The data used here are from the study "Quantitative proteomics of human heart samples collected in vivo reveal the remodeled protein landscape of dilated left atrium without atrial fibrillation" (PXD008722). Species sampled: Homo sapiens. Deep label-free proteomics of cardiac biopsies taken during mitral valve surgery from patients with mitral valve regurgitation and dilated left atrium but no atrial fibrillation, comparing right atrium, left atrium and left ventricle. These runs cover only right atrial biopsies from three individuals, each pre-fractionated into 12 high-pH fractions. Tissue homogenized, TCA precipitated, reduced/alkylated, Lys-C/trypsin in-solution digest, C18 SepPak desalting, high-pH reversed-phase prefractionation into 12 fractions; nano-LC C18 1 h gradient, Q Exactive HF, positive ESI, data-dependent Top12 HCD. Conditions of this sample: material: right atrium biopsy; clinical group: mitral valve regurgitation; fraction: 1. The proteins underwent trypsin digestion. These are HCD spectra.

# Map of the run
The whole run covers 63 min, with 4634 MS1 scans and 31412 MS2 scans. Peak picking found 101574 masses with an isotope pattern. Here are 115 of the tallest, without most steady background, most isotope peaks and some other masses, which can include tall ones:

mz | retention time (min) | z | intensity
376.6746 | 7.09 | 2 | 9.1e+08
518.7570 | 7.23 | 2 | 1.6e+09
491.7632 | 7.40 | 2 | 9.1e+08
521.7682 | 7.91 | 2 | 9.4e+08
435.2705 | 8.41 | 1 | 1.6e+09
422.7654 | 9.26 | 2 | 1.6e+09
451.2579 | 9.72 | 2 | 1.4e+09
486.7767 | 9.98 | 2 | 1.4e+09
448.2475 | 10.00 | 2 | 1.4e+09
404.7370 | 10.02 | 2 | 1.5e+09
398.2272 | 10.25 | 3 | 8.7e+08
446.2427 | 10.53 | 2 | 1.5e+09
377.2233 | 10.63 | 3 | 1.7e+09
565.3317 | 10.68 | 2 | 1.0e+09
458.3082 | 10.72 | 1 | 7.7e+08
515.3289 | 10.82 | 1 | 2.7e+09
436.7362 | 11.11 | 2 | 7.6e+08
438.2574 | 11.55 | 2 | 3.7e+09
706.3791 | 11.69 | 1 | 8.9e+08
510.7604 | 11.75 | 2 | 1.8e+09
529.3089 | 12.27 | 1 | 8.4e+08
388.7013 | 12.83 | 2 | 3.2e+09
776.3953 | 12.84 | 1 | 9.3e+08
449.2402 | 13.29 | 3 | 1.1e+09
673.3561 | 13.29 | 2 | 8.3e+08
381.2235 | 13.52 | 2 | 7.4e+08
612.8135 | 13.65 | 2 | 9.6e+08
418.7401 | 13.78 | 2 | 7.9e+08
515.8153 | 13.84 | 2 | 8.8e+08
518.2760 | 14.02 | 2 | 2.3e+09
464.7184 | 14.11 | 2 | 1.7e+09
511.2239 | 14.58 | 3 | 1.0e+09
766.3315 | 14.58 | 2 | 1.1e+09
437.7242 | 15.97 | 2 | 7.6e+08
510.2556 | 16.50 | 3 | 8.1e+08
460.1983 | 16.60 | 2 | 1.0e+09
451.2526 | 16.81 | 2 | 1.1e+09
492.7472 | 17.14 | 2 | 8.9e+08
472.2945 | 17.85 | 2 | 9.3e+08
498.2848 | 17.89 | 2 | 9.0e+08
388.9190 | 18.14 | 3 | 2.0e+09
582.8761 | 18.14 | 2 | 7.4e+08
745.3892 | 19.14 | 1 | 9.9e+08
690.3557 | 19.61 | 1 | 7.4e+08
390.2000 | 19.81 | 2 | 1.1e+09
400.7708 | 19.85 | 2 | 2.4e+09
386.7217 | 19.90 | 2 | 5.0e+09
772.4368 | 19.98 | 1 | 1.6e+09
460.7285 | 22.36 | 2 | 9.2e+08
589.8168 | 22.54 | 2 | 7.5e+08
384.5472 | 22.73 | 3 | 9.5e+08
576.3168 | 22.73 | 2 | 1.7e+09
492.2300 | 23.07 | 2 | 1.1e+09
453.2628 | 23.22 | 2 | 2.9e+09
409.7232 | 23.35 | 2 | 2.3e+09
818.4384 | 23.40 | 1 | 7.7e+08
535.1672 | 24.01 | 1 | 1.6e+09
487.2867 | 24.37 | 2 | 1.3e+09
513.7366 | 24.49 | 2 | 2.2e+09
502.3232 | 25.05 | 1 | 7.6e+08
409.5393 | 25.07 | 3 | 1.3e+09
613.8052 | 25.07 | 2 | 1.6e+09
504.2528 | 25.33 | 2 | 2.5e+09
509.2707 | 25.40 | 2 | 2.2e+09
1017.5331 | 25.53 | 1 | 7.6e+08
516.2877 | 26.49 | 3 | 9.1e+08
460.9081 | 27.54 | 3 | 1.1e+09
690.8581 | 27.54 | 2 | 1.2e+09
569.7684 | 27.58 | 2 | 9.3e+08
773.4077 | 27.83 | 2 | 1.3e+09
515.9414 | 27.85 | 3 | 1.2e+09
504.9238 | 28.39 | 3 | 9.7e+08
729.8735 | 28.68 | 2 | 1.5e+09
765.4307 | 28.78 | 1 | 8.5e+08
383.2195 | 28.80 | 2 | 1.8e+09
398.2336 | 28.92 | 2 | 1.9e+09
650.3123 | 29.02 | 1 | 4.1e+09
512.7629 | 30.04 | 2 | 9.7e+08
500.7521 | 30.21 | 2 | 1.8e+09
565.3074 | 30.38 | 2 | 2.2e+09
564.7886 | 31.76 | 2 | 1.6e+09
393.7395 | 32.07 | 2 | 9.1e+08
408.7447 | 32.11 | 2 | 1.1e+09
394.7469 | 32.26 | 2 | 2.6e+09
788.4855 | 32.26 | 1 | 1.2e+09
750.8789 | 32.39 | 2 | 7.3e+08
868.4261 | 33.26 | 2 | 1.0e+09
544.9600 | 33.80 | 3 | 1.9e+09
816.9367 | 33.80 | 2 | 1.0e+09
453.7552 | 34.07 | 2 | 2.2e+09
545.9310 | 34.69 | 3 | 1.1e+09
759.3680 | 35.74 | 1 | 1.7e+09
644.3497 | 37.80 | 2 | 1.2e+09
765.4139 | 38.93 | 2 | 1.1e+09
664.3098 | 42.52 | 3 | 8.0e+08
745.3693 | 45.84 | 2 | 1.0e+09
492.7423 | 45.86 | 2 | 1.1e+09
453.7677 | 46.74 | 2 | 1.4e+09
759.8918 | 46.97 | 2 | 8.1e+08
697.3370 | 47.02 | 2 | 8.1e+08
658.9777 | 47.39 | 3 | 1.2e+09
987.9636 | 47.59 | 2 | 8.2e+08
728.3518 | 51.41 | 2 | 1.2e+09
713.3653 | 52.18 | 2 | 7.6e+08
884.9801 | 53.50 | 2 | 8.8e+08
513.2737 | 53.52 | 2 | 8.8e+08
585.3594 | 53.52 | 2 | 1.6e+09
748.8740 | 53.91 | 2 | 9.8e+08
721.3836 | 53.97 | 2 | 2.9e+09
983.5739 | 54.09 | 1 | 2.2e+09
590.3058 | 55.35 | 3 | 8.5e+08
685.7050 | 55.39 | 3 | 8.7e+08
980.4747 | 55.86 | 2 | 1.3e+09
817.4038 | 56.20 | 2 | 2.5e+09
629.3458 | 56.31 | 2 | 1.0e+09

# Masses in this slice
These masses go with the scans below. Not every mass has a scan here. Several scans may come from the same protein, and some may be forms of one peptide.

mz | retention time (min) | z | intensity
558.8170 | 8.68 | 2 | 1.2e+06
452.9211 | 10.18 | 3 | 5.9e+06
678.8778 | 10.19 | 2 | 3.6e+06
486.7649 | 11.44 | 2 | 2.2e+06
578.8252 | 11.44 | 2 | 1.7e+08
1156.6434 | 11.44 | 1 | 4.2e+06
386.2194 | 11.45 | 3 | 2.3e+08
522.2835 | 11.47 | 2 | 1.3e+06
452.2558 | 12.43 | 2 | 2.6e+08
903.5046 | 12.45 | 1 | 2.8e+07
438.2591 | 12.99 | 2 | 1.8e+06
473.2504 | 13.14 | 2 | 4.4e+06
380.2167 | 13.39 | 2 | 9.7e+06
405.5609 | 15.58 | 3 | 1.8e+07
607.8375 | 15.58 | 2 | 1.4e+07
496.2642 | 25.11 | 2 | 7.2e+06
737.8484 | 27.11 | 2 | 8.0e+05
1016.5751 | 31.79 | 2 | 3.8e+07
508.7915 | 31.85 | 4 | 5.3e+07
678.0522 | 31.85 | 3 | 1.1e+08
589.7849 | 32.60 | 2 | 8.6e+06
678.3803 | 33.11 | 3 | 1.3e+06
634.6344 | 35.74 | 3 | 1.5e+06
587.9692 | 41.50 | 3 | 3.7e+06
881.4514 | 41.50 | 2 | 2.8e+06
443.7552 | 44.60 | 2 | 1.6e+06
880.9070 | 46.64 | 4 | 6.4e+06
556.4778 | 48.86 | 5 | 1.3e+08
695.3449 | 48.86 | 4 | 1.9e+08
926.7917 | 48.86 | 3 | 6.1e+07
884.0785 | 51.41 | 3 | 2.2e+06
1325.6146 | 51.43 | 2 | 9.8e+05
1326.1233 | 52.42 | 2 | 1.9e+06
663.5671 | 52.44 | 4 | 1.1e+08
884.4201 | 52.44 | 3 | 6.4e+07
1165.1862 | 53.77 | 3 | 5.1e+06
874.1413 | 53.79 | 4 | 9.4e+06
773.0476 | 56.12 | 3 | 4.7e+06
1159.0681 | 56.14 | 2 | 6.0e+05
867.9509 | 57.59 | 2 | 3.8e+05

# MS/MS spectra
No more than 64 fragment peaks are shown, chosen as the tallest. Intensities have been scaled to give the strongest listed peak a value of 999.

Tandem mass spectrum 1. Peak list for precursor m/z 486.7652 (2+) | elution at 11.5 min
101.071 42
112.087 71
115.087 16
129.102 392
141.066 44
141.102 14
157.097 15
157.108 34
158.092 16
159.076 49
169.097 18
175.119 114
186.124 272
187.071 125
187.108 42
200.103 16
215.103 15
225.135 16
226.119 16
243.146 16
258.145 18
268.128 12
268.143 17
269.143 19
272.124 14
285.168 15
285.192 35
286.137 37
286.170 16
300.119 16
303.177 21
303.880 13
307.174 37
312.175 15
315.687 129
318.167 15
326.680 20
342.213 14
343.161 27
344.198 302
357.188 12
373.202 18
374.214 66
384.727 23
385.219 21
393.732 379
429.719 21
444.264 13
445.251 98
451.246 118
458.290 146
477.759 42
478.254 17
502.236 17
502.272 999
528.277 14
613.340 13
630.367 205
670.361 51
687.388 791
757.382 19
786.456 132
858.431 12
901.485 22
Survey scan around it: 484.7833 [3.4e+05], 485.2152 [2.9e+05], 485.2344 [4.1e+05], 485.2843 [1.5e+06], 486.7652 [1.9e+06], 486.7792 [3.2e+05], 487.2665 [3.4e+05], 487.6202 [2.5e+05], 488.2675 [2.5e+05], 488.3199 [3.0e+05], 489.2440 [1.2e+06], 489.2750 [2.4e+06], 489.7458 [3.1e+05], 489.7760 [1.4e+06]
Suggested sequence: ADVGKGAAQR - 0.99
Protein: ADP/ATP translocase 1 (SLC25A4, P12235)
Peak assignments: Q immonium 101.07, R-NH3 immonium 112.09, int. VG-CO 129.10, int. VG 157.10, y1-H2O 157.11, y1-NH3 158.09, a2 159.08, y1 175.12, int. GK 186.12, b2 187.07, int. DV-CO 187.11, int. AQ 200.10, int. DV 215.10, int. GKG 243.15, a3 258.15, b3-H2O 268.13, int. DVG 272.12, y2-H2O 285.17, int. VGK 285.19, b3 286.14, y2 303.18, y6-NH3^2 307.17, y6^2 315.69, int. VGKG 342.21, b4 343.16, y7^2 344.20, y3-NH3 357.19, y3 374.21, y8-NH3^2 385.22, y8^2 393.73, y4 445.25, y9^2 451.25, prec-H2O^2 477.76, prec-NH3^2 478.25, y5 502.27, b6 528.28, y6-NH3 613.34, y6 630.37, y7 687.39, y8 786.46, y9 901.49

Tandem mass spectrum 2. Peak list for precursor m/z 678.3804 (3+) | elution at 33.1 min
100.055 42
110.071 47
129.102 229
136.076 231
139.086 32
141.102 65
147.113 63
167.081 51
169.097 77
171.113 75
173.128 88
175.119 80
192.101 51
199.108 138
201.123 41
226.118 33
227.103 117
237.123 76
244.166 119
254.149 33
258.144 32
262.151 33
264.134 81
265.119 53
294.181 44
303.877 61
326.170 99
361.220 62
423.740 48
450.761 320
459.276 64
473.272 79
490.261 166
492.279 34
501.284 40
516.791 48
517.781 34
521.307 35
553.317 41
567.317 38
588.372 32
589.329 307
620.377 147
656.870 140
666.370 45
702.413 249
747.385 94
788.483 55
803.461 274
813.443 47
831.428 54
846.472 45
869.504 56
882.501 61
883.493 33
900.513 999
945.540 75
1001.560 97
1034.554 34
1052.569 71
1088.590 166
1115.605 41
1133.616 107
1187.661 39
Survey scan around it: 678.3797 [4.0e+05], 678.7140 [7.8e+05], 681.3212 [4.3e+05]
Suggested sequence: YTKKVPQ(deam)VSTPTLVEVSR - 0.95
Protein: Albumin (ALB, P02768)
Peak assignments: Y immonium 136.08, int. TP-CO 171.11, y1 175.12, int. TP 199.11, int. PQ(deam) 227.10, a2 237.12, y2 262.15, b2 265.12, int. VPQ(deam) 326.17, y3 361.22, b7^2 423.74, y8^2 450.76, b8^2 473.27, y4 490.26, y9-H2O^2 492.28, y9^2 501.28, b9^2 516.79, b4 521.31, b10^2 567.32, y5 589.33, b5 620.38, y6 702.41, y7 803.46, b7 846.47, y8-H2O 882.50, y8-NH3 883.49, y8 900.51, b8 945.54, y9 1001.56, y10 1088.59, b10-H2O 1115.61, b10 1133.62, y11 1187.66

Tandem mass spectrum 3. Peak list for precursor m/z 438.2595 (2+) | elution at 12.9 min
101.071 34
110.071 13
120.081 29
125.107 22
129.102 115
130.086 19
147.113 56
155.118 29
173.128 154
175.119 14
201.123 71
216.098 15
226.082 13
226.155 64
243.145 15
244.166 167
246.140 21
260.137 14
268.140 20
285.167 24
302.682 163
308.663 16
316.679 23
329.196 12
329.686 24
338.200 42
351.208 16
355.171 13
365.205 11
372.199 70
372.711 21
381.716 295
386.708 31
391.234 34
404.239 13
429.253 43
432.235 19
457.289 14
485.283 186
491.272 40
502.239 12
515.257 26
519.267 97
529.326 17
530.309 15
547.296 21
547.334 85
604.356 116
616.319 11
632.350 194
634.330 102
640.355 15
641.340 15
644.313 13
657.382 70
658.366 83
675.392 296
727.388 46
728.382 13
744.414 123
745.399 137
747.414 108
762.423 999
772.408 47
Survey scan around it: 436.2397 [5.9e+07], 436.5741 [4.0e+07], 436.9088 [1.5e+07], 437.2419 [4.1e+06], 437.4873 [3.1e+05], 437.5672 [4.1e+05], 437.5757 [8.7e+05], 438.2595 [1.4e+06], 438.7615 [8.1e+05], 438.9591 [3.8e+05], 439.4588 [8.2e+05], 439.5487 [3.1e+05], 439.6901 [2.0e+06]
Suggested sequence: LSQRFPK - 0.99
Protein: Albumin (ALB, P02768)
Peak assignments: Q immonium 101.07, F immonium 120.08, y1-H2O 129.10, y1-NH3 130.09, y1 147.11, a2 173.13, b2 201.12, int. SQ 216.10, y2-H2O 226.16, b4^2 243.15, y2 244.17, int. QR 285.17, b5^2 316.68, y5-NH3^2 329.69, y5^2 338.20, b6^2 365.21, int. SQR 372.20, y6-H2O^2 372.71, y6^2 381.72, y3 391.23, prec-H2O^2 429.25, int. QRF 432.24, a4 457.29, b4 485.28, int. SQRF 519.27, y4-H2O 529.33, y4-NH3 530.31, y4 547.33, a5 604.36, b5 632.35, y5-NH3 658.37, y5 675.39, y6-H2O 744.41, y6-NH3 745.40, y6 762.42

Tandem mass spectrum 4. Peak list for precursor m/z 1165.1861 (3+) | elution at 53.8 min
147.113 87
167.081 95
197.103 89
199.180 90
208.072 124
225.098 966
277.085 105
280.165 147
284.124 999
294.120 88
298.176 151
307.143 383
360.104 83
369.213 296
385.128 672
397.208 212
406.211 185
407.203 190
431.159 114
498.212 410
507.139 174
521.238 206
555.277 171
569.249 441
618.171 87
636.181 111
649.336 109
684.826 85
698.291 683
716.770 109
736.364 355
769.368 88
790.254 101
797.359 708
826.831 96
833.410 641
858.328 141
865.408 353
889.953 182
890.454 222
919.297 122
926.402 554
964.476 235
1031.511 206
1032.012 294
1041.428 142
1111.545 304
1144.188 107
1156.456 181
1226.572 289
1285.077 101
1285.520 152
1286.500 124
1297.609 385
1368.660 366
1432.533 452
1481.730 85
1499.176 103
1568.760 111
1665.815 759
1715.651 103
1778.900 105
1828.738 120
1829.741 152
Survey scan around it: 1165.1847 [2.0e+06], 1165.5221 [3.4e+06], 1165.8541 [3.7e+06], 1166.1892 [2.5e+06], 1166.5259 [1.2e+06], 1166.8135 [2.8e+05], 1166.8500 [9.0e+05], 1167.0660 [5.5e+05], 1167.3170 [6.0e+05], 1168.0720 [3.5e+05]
Suggested sequence: SHC(cam)IAEVEN(deam)DEM(ox)PADLPSLAADFVESKDVC(cam)K - 0.99
Protein: Albumin (ALB, P02768)
Peak assignments: y1 147.11, a2 197.10, b2 225.10, int. EM(ox) 277.09, int. LPS-H2O 280.17, int. PAD 284.12, int. LPS 298.18, y2 307.14, int. EN(deam)D 360.10, int. PSLA 369.21, b3 385.13, int. PADL 397.21, y3 406.21, int. M(ox)PAD 431.16, b4 498.21, int. N(deam)DEM(ox) 507.14, y4 521.24, int. PSLAAD 555.28, b5 569.25, y5 649.34, y12^2 684.83, b6 698.29, b12^2 716.77, y6 736.36, a7 769.37, b7 797.36, y15^2 833.41, b15^2 858.33, y7 865.41, y16^2 889.95, y16^2 M+1 890.45, b8 926.40, y8 964.48, y19^2 1031.51, y19^2 M+1 1032.01, b9 1041.43, y9 1111.55, b10 1156.46, y10 1226.57, y11 1297.61, b12 1432.53, y13 1481.73, y14 1568.76, y15 1665.82, b15 1715.65, y16 1778.90, b16 1828.74, b16 M+1 1829.74

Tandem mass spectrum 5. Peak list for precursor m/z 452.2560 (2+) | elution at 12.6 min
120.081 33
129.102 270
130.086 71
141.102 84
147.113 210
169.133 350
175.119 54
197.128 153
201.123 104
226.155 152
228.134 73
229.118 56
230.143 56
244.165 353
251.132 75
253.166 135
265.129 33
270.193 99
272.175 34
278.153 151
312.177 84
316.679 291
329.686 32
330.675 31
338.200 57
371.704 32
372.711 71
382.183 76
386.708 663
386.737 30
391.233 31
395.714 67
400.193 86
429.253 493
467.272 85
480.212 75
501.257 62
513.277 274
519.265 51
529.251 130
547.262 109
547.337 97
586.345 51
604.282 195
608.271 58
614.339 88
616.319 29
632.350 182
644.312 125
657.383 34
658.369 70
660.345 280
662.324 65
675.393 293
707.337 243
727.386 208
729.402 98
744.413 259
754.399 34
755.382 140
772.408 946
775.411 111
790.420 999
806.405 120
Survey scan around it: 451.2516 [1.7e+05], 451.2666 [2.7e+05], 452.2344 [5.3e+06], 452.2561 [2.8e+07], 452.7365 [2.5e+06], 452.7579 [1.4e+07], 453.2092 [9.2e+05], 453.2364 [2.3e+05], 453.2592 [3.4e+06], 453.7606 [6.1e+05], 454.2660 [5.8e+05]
Compared with scan 3, this peptide measures about 27.99 Da heavier. The peaks in common include that scan's y1, y2, y3, y4, y5 and y5^2. Shifted by that mass, divided by the ion's charge: that scan's b2 to 229.12, b4 to 513.28, b5 to 660.35, b5^2 to 330.68, y6 to 790.42.
Suggested sequence: LS(fo)QRFPK - 0.90
Protein: Albumin (ALB, P02768)
Peak assignments: F immonium 120.08, y1-H2O 129.10, y1-NH3 130.09, y1 147.11, a2 201.12, y2-H2O 226.16, b2 229.12, y2 244.17, y5-NH3^2 329.69, b5^2 330.68, y5^2 338.20, int. S(fo)QR-H2O 382.18, y6-H2O^2 386.71, y3 391.23, y6^2 395.71, int. S(fo)QR 400.19, b4 513.28, int. S(fo)QRF 547.26, y4 547.34, a5 632.35, y5-NH3 658.37, b5 660.35, y5 675.39, y6-H2O 772.41, y6 790.42

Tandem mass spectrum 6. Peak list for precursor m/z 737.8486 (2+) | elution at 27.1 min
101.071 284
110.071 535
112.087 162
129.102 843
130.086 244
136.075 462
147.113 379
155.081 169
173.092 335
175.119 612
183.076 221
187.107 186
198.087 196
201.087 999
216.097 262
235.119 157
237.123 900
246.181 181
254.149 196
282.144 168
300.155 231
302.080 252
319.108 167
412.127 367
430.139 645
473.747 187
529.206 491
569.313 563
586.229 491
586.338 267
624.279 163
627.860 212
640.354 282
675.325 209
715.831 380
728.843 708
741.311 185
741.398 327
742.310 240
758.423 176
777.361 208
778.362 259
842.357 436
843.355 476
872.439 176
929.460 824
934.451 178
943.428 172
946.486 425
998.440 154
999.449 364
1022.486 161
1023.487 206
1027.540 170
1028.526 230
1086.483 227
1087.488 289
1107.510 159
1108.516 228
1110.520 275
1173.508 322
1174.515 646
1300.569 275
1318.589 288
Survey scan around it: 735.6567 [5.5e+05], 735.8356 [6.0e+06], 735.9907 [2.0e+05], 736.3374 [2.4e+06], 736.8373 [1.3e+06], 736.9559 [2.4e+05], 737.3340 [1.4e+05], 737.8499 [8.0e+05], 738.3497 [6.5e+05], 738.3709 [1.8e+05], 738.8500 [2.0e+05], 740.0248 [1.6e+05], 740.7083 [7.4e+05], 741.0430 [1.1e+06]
Suggested sequence: C(pyrocam)ASQVGMTAPGTRR - 0.70
Protein: Calponin-2 (CNN2, Q99439), if the peptide is right
Peak assignments: Q immonium 101.07, R-NH3 immonium 112.09, y1 175.12, b3 302.08, b4-H2O 412.13, b4 430.14, y9^2 473.75, b5 529.21, y5-NH3 569.31, b6 586.23, y5 586.34, y6-NH3 640.35, prec-H2O^2 728.84, y7-NH3 741.40, y7 758.42, y8-NH3 872.44, y9-NH3 929.46, y9 946.49, y10-H2O 1027.54, y10-NH3 1028.53, b13 1300.57

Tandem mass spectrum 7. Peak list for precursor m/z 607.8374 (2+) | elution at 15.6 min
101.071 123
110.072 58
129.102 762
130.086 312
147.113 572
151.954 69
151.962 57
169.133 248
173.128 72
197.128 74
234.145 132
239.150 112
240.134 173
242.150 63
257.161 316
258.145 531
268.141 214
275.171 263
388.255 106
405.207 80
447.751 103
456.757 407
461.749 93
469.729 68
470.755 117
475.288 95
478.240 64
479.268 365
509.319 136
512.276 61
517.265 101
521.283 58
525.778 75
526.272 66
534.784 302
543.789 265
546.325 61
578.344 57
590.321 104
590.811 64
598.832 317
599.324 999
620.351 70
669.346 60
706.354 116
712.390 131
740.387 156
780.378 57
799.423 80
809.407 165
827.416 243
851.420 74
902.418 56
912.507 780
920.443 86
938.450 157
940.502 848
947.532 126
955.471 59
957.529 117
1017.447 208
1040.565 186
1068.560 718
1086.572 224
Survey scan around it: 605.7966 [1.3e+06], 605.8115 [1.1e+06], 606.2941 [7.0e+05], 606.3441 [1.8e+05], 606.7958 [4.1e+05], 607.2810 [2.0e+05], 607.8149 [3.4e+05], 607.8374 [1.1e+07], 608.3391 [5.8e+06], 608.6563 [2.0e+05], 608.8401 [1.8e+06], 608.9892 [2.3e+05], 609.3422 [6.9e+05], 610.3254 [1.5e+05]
Suggested sequence: (pyro)-QRLKC(cam)ASLQK - 0.99
Protein: Albumin (ALB, P02768)
Peak assignments: Q immonium 101.07, y1-H2O 129.10, y1-NH3 130.09, y1 147.11, int. LQ 242.15, y2-H2O 257.16, y2-NH3 258.15, b2 268.14, y2 275.17, y3 388.26, b7-H2O^2 405.21, b8-H2O^2 461.75, b8^2 470.76, y4 475.29, b4 509.32, b9-H2O^2 525.78, b9-NH3^2 526.27, b9^2 534.78, y5 546.33, prec-H2O^2 598.83, prec-NH3^2 599.32, b5 669.35, y6 706.35, a6 712.39, b6 740.39, a7 799.42, b7-H2O 809.41, b7 827.42, a8 912.51, b8 940.50, y8 947.53, a9 1040.57, b9 1068.56

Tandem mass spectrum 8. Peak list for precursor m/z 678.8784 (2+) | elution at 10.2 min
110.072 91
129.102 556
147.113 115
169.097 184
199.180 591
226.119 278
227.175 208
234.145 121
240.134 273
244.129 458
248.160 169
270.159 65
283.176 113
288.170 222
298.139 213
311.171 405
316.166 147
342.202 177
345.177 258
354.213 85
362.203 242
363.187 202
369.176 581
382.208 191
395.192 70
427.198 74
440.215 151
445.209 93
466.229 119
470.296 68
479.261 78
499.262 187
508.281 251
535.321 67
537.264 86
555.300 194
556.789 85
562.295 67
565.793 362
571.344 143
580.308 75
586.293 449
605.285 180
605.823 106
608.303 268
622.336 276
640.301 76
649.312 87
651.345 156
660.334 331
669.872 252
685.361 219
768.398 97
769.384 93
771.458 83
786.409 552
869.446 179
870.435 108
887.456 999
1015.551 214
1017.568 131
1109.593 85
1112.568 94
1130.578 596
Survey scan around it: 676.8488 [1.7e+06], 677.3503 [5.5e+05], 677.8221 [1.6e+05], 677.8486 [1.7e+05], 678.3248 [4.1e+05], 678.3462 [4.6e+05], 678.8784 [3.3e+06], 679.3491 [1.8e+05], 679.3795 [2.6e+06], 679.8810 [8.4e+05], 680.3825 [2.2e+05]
Suggested sequence: LLDKTTVSHNTK - 0.99
Protein: NADH-cytochrome b5 reductase 1 (CYB5R1, Q9UHQ9)
Peak assignments: H immonium 110.07, y1-H2O 129.10, y1 147.11, a2 199.18, b2 227.18, int. DK 244.13, y2 248.16, b3 342.20, y3-NH3 345.18, y3 362.20, b4 470.30, y4 499.26, y9^2 508.28, b10^2 555.30, y10-H2O^2 556.79, y10^2 565.79, b5 571.34, y5 586.29, b11^2 605.82, y11^2 622.34, prec-H2O^2 669.87, y6 685.36, y7-H2O 768.40, y7-NH3 769.38, b7 771.46, y7 786.41, y8-H2O 869.45, y8-NH3 870.44, y8 887.46, y9 1015.55, b10 1109.59, y10-H2O 1112.57, y10 1130.58

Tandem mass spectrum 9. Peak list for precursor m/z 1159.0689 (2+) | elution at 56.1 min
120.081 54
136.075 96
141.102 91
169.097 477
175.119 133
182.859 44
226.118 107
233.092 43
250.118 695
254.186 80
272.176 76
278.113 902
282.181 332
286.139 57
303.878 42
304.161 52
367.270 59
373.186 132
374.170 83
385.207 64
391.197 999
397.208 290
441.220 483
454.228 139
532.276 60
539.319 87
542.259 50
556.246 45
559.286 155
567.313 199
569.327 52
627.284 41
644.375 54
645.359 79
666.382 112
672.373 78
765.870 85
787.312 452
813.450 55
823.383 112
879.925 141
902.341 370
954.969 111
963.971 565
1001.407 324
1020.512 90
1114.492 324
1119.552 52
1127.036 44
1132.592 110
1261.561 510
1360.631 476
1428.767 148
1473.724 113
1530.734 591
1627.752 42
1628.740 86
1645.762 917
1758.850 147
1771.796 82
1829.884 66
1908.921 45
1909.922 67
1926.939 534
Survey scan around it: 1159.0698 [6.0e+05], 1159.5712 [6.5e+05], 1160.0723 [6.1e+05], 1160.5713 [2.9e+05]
Suggested sequence: NYLPAIN(deam)GIVFLVDC(cam)ADHER - 0.99
Protein: Small COPII coat GTPase SAR1B (SAR1B, Q9Y6B6)
Peak assignments: F immonium 120.08, Y immonium 136.08, int. PA-CO 141.10, int. PA 169.10, y1 175.12, a2 250.12, b2 278.11, int. LPA 282.18, int. IN(deam)G 286.14, y2 304.16, b3-H2O 373.19, b3-NH3 374.17, int. N(deam)GIV 385.21, b3 391.20, int. PAIN(deam) 397.21, y3 441.22, int. PAIN(deam)G 454.23, b5-NH3 542.26, y4 556.25, b5 559.29, int. PAIN(deam)GI 567.31, y5 627.28, a6 644.38, b6 672.37, y13^2 765.87, y6 787.31, y14^2 823.38, y15^2 879.93, y7 902.34, y17-H2O^2 954.97, y17^2 963.97, y8 1001.41, y18^2 1020.51, y9 1114.49, y10 1261.56, y11 1360.63, y12 1473.72, y13 1530.73, y14-H2O 1627.75, y14-NH3 1628.74, y14 1645.76, y15 1758.85, y16 1829.88, y17-H2O 1908.92, y17-NH3 1909.92, y17 1926.94

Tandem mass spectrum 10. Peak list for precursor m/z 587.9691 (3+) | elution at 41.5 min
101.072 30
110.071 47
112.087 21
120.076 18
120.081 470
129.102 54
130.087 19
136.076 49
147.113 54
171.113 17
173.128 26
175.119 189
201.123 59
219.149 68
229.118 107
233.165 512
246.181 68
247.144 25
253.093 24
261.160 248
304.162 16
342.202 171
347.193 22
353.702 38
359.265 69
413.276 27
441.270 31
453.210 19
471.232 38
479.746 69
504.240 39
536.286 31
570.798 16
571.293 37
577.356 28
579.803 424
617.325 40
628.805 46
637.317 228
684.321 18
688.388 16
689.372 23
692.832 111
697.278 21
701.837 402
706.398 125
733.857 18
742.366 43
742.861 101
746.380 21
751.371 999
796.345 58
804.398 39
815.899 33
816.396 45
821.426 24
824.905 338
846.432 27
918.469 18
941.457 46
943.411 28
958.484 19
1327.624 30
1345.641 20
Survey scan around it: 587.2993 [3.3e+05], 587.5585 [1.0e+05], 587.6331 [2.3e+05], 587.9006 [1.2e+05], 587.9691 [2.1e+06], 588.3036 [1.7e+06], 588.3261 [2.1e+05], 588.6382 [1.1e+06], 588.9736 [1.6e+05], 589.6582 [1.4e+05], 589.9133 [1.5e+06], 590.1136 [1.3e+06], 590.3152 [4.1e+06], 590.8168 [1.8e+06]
Suggested sequence: LFVEDSIHDEFVRR - 0.99
Protein: Cytosolic 10-formyltetrahydrofolate dehydrogenase (ALDH1L1, O75891)
Peak assignments: H immonium 110.07, R-NH3 immonium 112.09, F immonium 120.08, int. SI-CO 173.13, y1 175.12, int. SI 201.12, int. FV-CO 219.15, int. VE 229.12, a2 233.17, int. FV 247.14, int. HD 253.09, b2 261.16, y5^2 353.70, int. DSIH 453.21, y7^2 479.75, y8^2 536.29, y9-H2O^2 570.80, y9-NH3^2 571.29, y4 577.36, y9^2 579.80, y10-NH3^2 628.81, y10^2 637.32, y5-H2O 688.39, y5-NH3 689.37, y11-H2O^2 692.83, y11^2 701.84, y5 706.40, y12-H2O^2 742.37, y12-NH3^2 742.86, y12^2 751.37, y13-H2O^2 815.90, y13-NH3^2 816.40, y6 821.43, y13^2 824.91, y7 958.48

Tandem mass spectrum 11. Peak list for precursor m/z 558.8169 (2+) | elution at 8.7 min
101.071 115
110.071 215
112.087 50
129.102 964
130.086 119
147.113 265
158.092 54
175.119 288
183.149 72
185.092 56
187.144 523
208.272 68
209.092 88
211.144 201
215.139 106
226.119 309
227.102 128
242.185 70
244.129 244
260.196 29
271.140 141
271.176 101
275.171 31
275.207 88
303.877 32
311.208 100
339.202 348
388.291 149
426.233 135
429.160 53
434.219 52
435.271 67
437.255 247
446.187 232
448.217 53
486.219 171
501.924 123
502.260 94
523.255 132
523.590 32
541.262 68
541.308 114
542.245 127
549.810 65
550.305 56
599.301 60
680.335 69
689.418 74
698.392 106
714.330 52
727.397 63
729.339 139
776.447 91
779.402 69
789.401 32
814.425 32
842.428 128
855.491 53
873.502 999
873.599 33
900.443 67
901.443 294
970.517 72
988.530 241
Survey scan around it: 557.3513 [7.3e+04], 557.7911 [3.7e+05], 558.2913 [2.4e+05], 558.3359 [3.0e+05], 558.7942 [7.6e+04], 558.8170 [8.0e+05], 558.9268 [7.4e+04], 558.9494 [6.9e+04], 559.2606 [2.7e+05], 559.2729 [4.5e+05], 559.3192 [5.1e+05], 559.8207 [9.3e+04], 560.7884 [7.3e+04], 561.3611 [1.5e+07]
Suggested sequence: KDPSSVDIKK - 0.99
Protein: Tyrosine-protein phosphatase non-receptor type 1 (PTPN1, P18031)
Peak assignments: y1-H2O 129.10, y1-NH3 130.09, y1 147.11, b2-H2O 226.12, b2-NH3 227.10, b2 244.13, y2 275.21, y3 388.29, y8^2 437.26, int. PSSVD 486.22, prec-H2O^2 549.81, prec-NH3^2 550.31, int. PSSVDI 599.30, y6 689.42, b7 729.34, y7 776.45, a8 814.43, b8 842.43, y8-H2O 855.49, y8 873.50, b9 970.52, y9 988.53

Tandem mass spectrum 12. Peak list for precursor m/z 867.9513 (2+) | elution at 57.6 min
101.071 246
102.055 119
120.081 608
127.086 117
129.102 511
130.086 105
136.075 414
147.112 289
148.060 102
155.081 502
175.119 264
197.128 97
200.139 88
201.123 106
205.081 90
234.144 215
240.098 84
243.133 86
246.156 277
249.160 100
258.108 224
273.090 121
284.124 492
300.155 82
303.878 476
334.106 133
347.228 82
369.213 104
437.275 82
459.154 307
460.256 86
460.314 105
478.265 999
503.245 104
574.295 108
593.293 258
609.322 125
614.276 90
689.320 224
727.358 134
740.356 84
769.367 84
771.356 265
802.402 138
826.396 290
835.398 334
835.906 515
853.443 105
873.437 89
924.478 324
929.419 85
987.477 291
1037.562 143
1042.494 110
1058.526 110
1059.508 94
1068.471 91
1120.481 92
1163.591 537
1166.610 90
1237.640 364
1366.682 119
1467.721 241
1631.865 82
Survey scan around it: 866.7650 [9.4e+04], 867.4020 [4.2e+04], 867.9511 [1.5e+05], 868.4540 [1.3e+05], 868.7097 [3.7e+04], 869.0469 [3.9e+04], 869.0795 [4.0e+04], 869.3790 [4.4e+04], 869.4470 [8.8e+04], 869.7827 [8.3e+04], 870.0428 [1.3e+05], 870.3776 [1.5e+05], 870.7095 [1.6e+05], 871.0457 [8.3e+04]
Suggested sequence: GPLTEAELALFDPFSK - 0.99
Protein: Sorting nexin-15 (SNX15, Q9NRS6)
Peak assignments: E immonium 102.06, F immonium 120.08, a2 127.09, y1-H2O 129.10, y1-NH3 130.09, y1 147.11, b2 155.08, y2 234.14, b4 369.21, y4-H2O 460.26, y4 478.27, y5 593.29, y6 740.36, y7 853.44, y8 924.48, y9 1037.56, y10 1166.61, y11 1237.64, y12 1366.68, y13 1467.72

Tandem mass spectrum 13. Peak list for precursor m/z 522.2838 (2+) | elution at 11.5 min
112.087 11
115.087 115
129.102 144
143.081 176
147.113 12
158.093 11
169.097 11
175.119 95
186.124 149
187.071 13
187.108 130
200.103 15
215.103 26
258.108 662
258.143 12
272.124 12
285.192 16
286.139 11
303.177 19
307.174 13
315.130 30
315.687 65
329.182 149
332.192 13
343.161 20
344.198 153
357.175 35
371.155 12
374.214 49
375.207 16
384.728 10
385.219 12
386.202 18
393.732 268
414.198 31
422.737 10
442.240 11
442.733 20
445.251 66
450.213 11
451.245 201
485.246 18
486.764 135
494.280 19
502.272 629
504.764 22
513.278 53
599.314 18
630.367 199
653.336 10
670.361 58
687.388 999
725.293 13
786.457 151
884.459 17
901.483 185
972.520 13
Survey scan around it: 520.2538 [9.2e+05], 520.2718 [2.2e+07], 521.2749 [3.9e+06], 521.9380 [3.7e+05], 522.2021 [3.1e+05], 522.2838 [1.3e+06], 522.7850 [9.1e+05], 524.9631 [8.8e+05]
Relative to scan 1, this peptide measures about 71.04 Da heavier. The two peak together, so the shorter may have broken off the longer in the ion source. The peaks in common include scan 1's y6, y6^2, y7, y7^2, y8, y8^2, y9 and y9^2. Moved by the same mass: scan 1's b2 to 258.11 (b3 here), b3 to 357.18 (b4 here), b4 to 414.20 (b5 here), b6 to 599.31 (b7 here).
Suggested sequence: AADVGKGAAQR - 0.99
Protein: ADP/ATP translocase 1 (SLC25A4, P12235)
Peak assignments: R-NH3 immonium 112.09, a2 115.09, b2 143.08, y1-NH3 158.09, y1 175.12, int. GK 186.12, int. AD 187.07, int. DV-CO 187.11, int. AQ 200.10, int. DV 215.10, b3 258.11, int. DVG 272.12, int. VGK 285.19, int. ADV 286.14, y2 303.18, y6-NH3^2 307.17, y6^2 315.69, a4 329.18, int. ADVG 343.16, y7^2 344.20, b4 357.18, y3 374.21, y8-NH3^2 385.22, a5 386.20, y8^2 393.73, b5 414.20, y9-H2O^2 442.24, y9-NH3^2 442.73, y4 445.25, y9^2 451.25, y5-NH3 485.25, y10^2 486.76, y5 502.27, prec-H2O^2 513.28, b7 599.31, y6 630.37, y7 687.39, y8 786.46, y9-NH3 884.46, y9 901.48, y10 972.52

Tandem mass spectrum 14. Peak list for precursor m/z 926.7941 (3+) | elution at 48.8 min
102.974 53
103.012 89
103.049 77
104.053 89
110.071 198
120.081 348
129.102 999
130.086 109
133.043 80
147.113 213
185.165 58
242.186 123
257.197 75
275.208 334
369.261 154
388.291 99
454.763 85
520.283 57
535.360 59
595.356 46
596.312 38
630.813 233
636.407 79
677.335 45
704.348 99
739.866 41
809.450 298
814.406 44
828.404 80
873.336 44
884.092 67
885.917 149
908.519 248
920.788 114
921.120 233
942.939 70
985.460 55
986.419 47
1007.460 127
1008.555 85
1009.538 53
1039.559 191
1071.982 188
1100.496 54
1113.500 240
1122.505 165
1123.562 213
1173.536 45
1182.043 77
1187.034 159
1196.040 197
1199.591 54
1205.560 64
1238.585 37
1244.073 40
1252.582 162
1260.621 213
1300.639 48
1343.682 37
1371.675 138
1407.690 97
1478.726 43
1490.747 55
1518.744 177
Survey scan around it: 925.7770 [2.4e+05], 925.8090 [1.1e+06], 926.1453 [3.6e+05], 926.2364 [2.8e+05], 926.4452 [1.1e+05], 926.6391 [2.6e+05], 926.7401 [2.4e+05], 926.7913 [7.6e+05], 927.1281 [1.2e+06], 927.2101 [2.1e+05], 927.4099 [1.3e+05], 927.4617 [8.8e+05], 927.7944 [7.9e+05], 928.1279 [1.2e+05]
Suggested sequence: LVRPEVDVMC(cam)TAFHDNEETFLKK - 0.99
Protein: Albumin (ALB, P02768)
Peak assignments: M immonium 104.05, H immonium 110.07, F immonium 120.08, y1-H2O 129.10, y1-NH3 130.09, C(cam) immonium 133.04, y1 147.11, a2 185.17, int. LK 242.19, y2-H2O 257.20, y2 275.21, b3 369.26, y3 388.29, b8^2 454.76, b9^2 520.28, y4 535.36, b5 595.36, y10^2 630.81, y5 636.41, b12-H2O^2 677.34, y11^2 704.35, y12^2 739.87, b7 809.45, b14^2 828.40, b15^2 885.92, b8 908.52, prec-H2O^3 920.79, prec-NH3^3 921.12, b16^2 942.94, y16^2 985.46, b17^2 1007.46, b9 1039.56, b18^2 1071.98, b19-H2O^2 1113.50, b19^2 1122.51, y9 1123.56, b20-H2O^2 1187.03, b20^2 1196.04, b10 1199.59, y20^2 1205.56, b21-NH3^2 1244.07, b21^2 1252.58, y10 1260.62, b11 1300.64, a12 1343.68, b12 1371.68, y11 1407.69, y12 1478.73, a13 1490.75, b13 1518.74

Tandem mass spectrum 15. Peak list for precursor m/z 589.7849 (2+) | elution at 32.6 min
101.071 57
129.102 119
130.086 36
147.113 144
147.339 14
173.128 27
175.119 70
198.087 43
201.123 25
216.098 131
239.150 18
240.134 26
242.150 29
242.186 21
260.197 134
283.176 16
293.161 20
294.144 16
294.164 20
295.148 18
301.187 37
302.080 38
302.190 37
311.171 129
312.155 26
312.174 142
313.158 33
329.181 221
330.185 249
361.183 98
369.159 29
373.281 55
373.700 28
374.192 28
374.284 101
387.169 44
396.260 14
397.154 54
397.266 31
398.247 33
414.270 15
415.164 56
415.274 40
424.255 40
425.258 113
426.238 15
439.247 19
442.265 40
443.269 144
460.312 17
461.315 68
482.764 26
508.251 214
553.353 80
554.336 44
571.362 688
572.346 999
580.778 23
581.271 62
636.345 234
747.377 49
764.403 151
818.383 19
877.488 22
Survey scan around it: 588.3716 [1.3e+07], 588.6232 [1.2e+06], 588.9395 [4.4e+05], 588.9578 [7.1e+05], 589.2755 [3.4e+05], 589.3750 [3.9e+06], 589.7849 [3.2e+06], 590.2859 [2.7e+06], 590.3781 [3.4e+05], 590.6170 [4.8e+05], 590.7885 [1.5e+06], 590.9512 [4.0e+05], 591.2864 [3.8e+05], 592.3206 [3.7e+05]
Suggested sequence: C(pyrocam)ASLQKFGER - 0.35 or C(pyrocam)ASIQKFGER - 0.35
These differ only by I and L, which have the same mass.
Protein: Albumin (ALB, P02768), if the peptide is right
Peak assignments, assuming the first: Q immonium 101.07, y1 175.12, b3 302.08, int. SLQ-H2O 311.17, int. SLQ 329.18, y3 361.18, y6-H2O^2 373.70, y6-NH3^2 374.19, a4 387.17, b4-H2O 397.15, b4 415.16, y7^2 439.25, y8^2 482.76, y4 508.25, prec-H2O^2 580.78, prec-NH3^2 581.27, y5 636.35, y6-NH3 747.38, y6 764.40, b7 818.38, y7 877.49

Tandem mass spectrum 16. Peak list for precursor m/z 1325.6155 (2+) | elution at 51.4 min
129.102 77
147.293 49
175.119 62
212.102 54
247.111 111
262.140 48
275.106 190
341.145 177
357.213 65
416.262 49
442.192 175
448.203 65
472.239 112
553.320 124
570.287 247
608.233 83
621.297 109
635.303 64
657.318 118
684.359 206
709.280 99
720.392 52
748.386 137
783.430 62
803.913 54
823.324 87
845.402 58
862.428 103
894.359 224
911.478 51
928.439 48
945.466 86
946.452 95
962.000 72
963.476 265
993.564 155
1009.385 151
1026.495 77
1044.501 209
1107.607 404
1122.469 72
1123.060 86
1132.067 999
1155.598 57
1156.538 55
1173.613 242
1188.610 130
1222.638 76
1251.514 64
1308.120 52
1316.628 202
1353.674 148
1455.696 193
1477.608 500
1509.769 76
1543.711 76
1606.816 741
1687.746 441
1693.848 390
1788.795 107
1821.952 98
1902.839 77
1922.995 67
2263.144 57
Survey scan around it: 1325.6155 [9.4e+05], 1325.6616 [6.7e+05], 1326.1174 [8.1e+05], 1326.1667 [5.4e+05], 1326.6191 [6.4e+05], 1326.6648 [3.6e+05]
Suggested sequence: KLDDYLNTPLPEEIDANTC(cam)GEDK - 0.99
Protein: Chloride intracellular channel protein 5 (CLIC5, Q9NZA1)
Peak assignments: y1-H2O 129.10, y2 262.14, b3 357.21, y4 448.20, b4 472.24, y5 608.23, b5 635.30, y6 709.28, a6 720.39, b6 748.39, y7 823.32, b7-NH3 845.40, b7 862.43, y8 894.36, b8-H2O 945.47, b8-NH3 946.45, b8 963.48, y9 1009.39, y10 1122.47, b10-H2O 1155.60, b10 1173.61, y11 1251.51, y13 1477.61, y15 1687.75, y16 1788.80, y17 1902.84

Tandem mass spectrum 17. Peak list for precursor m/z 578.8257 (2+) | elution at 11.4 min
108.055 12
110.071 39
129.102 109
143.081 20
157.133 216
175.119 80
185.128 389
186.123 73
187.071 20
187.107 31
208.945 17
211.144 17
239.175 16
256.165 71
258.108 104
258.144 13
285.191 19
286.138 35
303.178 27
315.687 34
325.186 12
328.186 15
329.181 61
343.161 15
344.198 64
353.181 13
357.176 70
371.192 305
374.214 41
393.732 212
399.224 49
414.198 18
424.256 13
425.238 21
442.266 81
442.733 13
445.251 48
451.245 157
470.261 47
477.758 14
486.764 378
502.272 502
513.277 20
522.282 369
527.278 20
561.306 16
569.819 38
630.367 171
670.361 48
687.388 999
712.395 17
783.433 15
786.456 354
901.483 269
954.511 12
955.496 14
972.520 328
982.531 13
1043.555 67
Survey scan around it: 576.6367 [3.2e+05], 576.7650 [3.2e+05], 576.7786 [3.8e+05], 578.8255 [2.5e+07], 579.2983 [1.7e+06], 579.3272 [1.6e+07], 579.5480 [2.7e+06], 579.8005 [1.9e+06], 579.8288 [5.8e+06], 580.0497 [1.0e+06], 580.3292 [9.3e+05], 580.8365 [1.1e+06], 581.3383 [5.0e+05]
Relative to scan 13, this peptide measures about 113.08 Da heavier. The two peak together, so the shorter may have broken off the longer in the ion source. Recurring here: scan 13's y7, y7^2, y8, y8^2, y9, y9^2, y10 and y10^2. Moved by the same mass: scan 13's b2 to 256.17 (b3 here), b3 to 371.19 (b4 here), b4 to 470.26 (b5 here), b5 to 527.28 (b6 here), b7 to 712.40 (b8 here).
Suggested sequence: LAADVGKGAAQR - 0.99
Protein: ADP/ATP translocase 1 (SLC25A4, P12235)
Peak assignments: int. AA 143.08, a2 157.13, y1 175.12, b2 185.13, int. GK 186.12, int. AD 187.07, b3 256.17, int. AAD 258.11, int. VGK 285.19, int. ADV 286.14, y2 303.18, y6^2 315.69, int. ADVG 343.16, y7^2 344.20, b4-H2O 353.18, int. AADV 357.18, b4 371.19, y3 374.21, y8^2 393.73, a5 442.27, y9-NH3^2 442.73, y4 445.25, y9^2 451.25, b5 470.26, y10-H2O^2 477.76, y10^2 486.76, y5 502.27, y11-H2O^2 513.28, y11^2 522.28, b6 527.28, prec-H2O^2 569.82, y6 630.37, y7-NH3 670.36, y7 687.39, b8 712.40, b9 783.43, y8 786.46, y9 901.48, y10-H2O 954.51, y10-NH3 955.50, y10 972.52, b11 982.53, y11 1043.56

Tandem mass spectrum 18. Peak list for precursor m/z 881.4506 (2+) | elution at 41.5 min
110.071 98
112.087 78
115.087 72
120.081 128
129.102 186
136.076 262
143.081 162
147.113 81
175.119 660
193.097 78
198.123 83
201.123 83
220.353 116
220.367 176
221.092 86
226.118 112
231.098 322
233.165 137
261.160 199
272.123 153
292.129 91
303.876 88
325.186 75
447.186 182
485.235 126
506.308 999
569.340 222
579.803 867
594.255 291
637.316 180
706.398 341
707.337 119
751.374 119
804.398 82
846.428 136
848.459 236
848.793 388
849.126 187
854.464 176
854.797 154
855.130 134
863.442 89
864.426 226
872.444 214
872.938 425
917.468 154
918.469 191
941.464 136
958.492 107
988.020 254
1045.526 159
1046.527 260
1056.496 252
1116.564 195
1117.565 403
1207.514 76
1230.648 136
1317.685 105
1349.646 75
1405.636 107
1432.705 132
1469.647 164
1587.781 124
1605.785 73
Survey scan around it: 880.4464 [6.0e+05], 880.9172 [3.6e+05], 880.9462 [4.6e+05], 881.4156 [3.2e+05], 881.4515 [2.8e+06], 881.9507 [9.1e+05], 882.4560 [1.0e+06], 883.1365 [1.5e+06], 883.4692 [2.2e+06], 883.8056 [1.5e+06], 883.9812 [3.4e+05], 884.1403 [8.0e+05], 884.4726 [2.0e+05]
Same neutral mass as scan 10, in a different charge state and at about the same time. The peaks in common include that scan's b2, y1, y5, y7, y9^2, y10^2 and y12^2.
Suggested sequence: LFVEDSIHDEFVRR - 0.99
Protein: Cytosolic 10-formyltetrahydrofolate dehydrogenase (ALDH1L1, O75891)
Peak assignments: H immonium 110.07, R-NH3 immonium 112.09, F immonium 120.08, y1 175.12, a2 233.17, b2 261.16, y9^2 579.80, y10^2 637.32, y5 706.40, b12-H2O^2 707.34, y12^2 751.37, prec-H2O^2 872.44, prec-NH3^2 872.94, b8 941.46, y7 958.49, b9 1056.50, b13 1587.78

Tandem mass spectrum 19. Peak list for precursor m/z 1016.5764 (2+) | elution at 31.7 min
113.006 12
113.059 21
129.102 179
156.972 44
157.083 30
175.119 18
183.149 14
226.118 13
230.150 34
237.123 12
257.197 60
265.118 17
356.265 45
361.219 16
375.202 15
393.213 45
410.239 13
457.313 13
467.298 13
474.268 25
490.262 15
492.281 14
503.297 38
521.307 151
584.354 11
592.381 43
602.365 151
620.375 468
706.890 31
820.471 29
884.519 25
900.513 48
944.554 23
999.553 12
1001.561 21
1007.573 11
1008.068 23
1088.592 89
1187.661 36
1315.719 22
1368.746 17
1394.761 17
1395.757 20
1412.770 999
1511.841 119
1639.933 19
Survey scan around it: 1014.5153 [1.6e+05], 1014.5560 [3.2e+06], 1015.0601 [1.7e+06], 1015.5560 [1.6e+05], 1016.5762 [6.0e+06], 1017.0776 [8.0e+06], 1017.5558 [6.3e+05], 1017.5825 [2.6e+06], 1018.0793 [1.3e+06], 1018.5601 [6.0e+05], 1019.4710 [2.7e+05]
Against scan 2, this peptide measures about 0.98 Da lighter. The peaks in common include that scan's b5, y1, y3, y4, y8, y9, y10 and y11. Shifted by that mass: scan 2's b8 to 944.55.
Suggested sequence: YTKKVPQVSTPTLVEVSR - 0.99
Protein: Albumin (ALB, P02768)
Peak assignments: y1 175.12, int. PQ 226.12, int. TK 230.15, a2 237.12, int. KK 257.20, b2 265.12, int. KKV 356.27, y3 361.22, b3-H2O 375.20, b3 393.21, int. TKKV 457.31, y4 490.26, y9-H2O^2 492.28, b4-H2O 503.30, b4 521.31, a5 592.38, b5-H2O 602.37, b5 620.38, y13^2 706.89, y15^2 820.47, y16^2 884.52, y8 900.51, b8 944.55, y9 1001.56, prec-H2O^2 1007.57, prec-NH3^2 1008.07, y10 1088.59, y11 1187.66, y12 1315.72, y13-H2O 1394.76, y13-NH3 1395.76, y13 1412.77, y14 1511.84, y15 1639.93

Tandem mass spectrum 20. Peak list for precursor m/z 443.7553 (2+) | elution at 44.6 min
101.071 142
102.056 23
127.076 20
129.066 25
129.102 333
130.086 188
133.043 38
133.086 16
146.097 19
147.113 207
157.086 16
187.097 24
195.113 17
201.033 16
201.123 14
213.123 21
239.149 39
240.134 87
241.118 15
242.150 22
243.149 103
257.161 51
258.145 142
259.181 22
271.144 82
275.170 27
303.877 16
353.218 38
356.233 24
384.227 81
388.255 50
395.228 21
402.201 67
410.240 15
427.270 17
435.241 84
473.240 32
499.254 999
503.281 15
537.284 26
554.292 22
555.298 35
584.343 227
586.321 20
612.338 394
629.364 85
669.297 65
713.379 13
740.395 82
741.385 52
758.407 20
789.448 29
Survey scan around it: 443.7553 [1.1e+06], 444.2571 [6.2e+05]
Suggested sequence: RVQDLQK - 0.60
Peak assignments: Q immonium 101.07, y1-H2O 129.10, y1-NH3 130.09, y1 147.11, b2-NH3 239.15, int. LQ 242.15, y2-H2O 257.16, y2-NH3 258.15, y2 275.17, y3 388.26, prec-NH3^2 435.24, b4 499.25, y4 503.28, b5 612.34, y6-NH3 713.38, b6 740.40

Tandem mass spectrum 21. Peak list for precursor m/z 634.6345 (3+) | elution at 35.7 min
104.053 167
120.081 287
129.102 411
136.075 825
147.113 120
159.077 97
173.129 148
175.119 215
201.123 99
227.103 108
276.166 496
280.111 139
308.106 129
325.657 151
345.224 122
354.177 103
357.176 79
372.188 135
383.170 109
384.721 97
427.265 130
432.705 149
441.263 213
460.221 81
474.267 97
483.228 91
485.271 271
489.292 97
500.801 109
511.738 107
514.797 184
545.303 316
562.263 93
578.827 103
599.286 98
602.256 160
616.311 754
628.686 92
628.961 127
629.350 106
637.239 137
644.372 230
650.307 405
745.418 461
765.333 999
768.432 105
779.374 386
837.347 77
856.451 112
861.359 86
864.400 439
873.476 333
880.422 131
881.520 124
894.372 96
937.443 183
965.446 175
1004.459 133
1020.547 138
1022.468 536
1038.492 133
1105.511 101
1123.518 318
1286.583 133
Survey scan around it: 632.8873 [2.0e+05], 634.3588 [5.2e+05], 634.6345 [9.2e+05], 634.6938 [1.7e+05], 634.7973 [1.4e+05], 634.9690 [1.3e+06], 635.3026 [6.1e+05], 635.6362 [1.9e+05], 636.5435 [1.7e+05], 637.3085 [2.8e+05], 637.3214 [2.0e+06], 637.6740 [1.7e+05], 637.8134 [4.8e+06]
Suggested sequence: KGADIMYTGTVDC(cam)WR(cit)K - 0.45
Protein: ADP/ATP translocase 1 (SLC25A4, P12235) (or a close relative), if the peptide is right
Peak assignments: M immonium 104.05, b3-H2O^2 120.08, y1-H2O 129.10, Y immonium 136.08, y1 147.11, int. TG 159.08, int. TV-CO 173.13, int. TV 201.12, y4^2 325.66, b4-H2O 354.18, int. GADI 357.18, b4 372.19, y5^2 383.17, y6^2 432.71, b9-H2O^2 460.22, y7^2 483.23, b5 485.27, y8^2 511.74, y9^2 562.26, b6-NH3 599.29, b6 616.31, prec-NH3^3 628.96, y4 650.31, y5 765.33, b7 779.37, y6 864.40, b8 880.42, b9 937.44, y7 965.45, y8-H2O 1004.46, y8 1022.47, b10 1038.49, y9-H2O 1105.51, y9 1123.52, y10 1286.58

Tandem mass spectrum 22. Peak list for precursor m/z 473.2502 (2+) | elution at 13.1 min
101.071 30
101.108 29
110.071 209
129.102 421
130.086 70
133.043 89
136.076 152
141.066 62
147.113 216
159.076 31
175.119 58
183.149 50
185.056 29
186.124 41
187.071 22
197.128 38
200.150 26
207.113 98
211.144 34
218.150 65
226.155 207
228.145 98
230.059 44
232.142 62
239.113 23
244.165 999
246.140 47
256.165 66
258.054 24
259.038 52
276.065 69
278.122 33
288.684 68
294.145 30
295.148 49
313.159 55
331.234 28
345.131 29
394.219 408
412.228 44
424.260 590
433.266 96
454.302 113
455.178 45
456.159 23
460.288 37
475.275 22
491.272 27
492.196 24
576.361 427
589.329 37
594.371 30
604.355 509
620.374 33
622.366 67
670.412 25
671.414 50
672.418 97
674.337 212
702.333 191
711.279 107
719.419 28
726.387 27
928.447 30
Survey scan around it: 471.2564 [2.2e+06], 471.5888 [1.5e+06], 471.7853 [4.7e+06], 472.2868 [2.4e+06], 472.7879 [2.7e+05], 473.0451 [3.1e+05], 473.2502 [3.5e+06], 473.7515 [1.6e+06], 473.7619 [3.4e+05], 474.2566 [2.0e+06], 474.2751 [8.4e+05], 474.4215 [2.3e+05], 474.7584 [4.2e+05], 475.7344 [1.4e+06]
Suggested sequence: unassigned

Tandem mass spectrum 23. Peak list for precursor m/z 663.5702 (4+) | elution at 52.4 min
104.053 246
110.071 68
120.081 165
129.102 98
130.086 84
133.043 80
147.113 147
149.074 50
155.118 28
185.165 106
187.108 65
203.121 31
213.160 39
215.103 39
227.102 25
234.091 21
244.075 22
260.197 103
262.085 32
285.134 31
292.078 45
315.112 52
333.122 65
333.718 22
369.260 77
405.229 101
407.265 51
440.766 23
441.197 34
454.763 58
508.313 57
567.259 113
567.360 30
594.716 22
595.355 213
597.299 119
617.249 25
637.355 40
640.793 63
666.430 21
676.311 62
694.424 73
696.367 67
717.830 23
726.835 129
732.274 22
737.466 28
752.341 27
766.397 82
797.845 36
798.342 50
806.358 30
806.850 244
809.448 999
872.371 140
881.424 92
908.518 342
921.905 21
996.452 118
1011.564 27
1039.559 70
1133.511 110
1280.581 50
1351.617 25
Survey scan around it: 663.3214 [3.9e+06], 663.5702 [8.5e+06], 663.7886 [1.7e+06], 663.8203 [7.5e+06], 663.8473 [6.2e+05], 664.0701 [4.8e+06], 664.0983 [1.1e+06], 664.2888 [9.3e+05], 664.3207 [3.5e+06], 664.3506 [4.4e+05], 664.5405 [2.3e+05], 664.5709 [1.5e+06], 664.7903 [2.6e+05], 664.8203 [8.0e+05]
Compared with scan 14, this peptide measures about 127.11 Da lighter. The peaks in common include that scan's b3, b5, b7, b8, b8^2, b9 and y1. Moved by the same mass, divided by the ion's charge: that scan's y9 to 996.45 (y8 here), y10 to 1133.51 (y9 here), y10^2 to 567.26 (y9^2 here), y11 to 1280.58 (y10 here), y11^2 to 640.79 (y10^2 here).
Suggested sequence: LVRPEVDVMC(cam)TAFHDN(deam)EETFLK - 0.99
Protein: Albumin (ALB, P02768)
Peak assignments: M immonium 104.05, H immonium 110.07, F immonium 120.08, y1-H2O 129.10, y1-NH3 130.09, C(cam) immonium 133.04, y1 147.11, a2 185.17, int. VD-CO 187.11, b2 213.16, int. VD 215.10, int. PE 227.10, int. C(cam)T-CO 234.09, int. C(cam)T-H2O 244.08, y2 260.20, int. C(cam)T 262.09, int. FH 285.13, int. MC(cam) 292.08, int. C(cam)TA-H2O 315.11, int. C(cam)TA 333.12, b3 369.26, b7^2 405.23, y3 407.27, int. PEVD 441.20, b8^2 454.76, y4 508.31, y9^2 567.26, a5 567.36, b5 595.36, y5 637.36, y10^2 640.79, a6 666.43, y11^2 676.31, b6 694.42, y12-H2O^2 717.83, y12^2 726.84, y6 766.40, y13-H2O^2 797.85, y13-NH3^2 798.34, y13^2 806.85, b7 809.45, y14^2 872.37, y7 881.42, b8 908.52, y15^2 921.91, y8 996.45, a9 1011.56, b9 1039.56, y9 1133.51, y10 1280.58, y11 1351.62

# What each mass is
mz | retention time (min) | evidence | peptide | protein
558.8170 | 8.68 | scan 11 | KDPSSVDIKK | PTPN1
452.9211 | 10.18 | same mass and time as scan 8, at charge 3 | LLDKTTVSHNTK | CYB5R1
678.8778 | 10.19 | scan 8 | LLDKTTVSHNTK | CYB5R1
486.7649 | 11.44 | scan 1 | ADVGKGAAQR | SLC25A4
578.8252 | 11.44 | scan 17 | LAADVGKGAAQR | SLC25A4
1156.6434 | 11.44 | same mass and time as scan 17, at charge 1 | LAADVGKGAAQR | SLC25A4
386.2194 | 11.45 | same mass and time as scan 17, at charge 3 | LAADVGKGAAQR | SLC25A4
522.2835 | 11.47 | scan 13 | AADVGKGAAQR | SLC25A4
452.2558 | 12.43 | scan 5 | LS(fo)QRFPK | ALB
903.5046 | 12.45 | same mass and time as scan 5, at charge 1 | LS(fo)QRFPK | ALB
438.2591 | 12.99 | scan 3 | LSQRFPK | ALB
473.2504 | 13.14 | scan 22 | no label | -
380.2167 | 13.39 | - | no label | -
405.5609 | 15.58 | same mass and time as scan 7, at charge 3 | (pyro)-QRLKC(cam)ASLQK | ALB
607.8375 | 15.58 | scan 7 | (pyro)-QRLKC(cam)ASLQK | ALB
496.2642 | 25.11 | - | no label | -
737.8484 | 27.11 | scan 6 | C(pyrocam)ASQVGMTAPGTRR (uncertain) | CNN2, if the peptide is right
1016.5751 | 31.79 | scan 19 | YTKKVPQVSTPTLVEVSR | ALB
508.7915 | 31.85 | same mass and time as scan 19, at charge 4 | YTKKVPQVSTPTLVEVSR | ALB
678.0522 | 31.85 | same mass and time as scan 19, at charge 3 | YTKKVPQVSTPTLVEVSR | ALB
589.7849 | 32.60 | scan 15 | C(pyrocam)ASLQKFGER (only a guess) | ALB, if the peptide is right
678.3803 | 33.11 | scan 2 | YTKKVPQ(deam)VSTPTLVEVSR | ALB
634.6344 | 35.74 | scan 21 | KGADIMYTGTVDC(cam)WR(cit)K (only a guess) | SLC25A4 (or a close relative), if the peptide is right
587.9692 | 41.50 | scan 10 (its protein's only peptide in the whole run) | LFVEDSIHDEFVRR | ALDH1L1 (rests on one peptide)
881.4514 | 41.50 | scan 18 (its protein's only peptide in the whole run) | LFVEDSIHDEFVRR | ALDH1L1 (rests on one peptide)
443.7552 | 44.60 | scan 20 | RVQDLQK (uncertain) | -
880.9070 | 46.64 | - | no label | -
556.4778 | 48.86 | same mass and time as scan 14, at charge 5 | LVRPEVDVMC(cam)TAFHDNEETFLKK | ALB
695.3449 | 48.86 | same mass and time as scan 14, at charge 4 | LVRPEVDVMC(cam)TAFHDNEETFLKK | ALB
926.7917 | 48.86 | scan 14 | LVRPEVDVMC(cam)TAFHDNEETFLKK | ALB
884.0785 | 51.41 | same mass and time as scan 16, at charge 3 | KLDDYLNTPLPEEIDANTC(cam)GEDK | CLIC5
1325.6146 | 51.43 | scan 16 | KLDDYLNTPLPEEIDANTC(cam)GEDK | CLIC5
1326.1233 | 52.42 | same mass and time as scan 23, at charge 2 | LVRPEVDVMC(cam)TAFHDN(deam)EETFLK | ALB
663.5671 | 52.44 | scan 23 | LVRPEVDVMC(cam)TAFHDN(deam)EETFLK | ALB
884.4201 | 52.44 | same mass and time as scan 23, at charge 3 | LVRPEVDVMC(cam)TAFHDN(deam)EETFLK | ALB
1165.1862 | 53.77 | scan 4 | SHC(cam)IAEVEN(deam)DEM(ox)PADLPSLAADFVESKDVC(cam)K | ALB
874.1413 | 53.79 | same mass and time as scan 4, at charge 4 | SHC(cam)IAEVEN(deam)DEM(ox)PADLPSLAADFVESKDVC(cam)K | ALB
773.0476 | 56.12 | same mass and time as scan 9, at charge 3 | NYLPAIN(deam)GIVFLVDC(cam)ADHER | SAR1B
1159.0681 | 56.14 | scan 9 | NYLPAIN(deam)GIVFLVDC(cam)ADHER | SAR1B
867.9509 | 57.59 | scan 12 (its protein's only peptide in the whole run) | GPLTEAELALFDPFSK | SNX15 (rests on one peptide)

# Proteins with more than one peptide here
- Scans 1, 13 and 17: 3 peptides of ADP/ATP translocase 1 (SLC25A4, P12235). These scans cover residues 141-152 of its 298 residues. Scan 21 may belong here too.
- Scans 2, 3, 4, 5, 7, 14, 19 and 23: 6 peptides of Albumin (ALB, P02768). These scans cover residues 139-161, 220-229, 243-249, 311-341 and 435-452 of its 609 residues. Scan 15 may belong here too.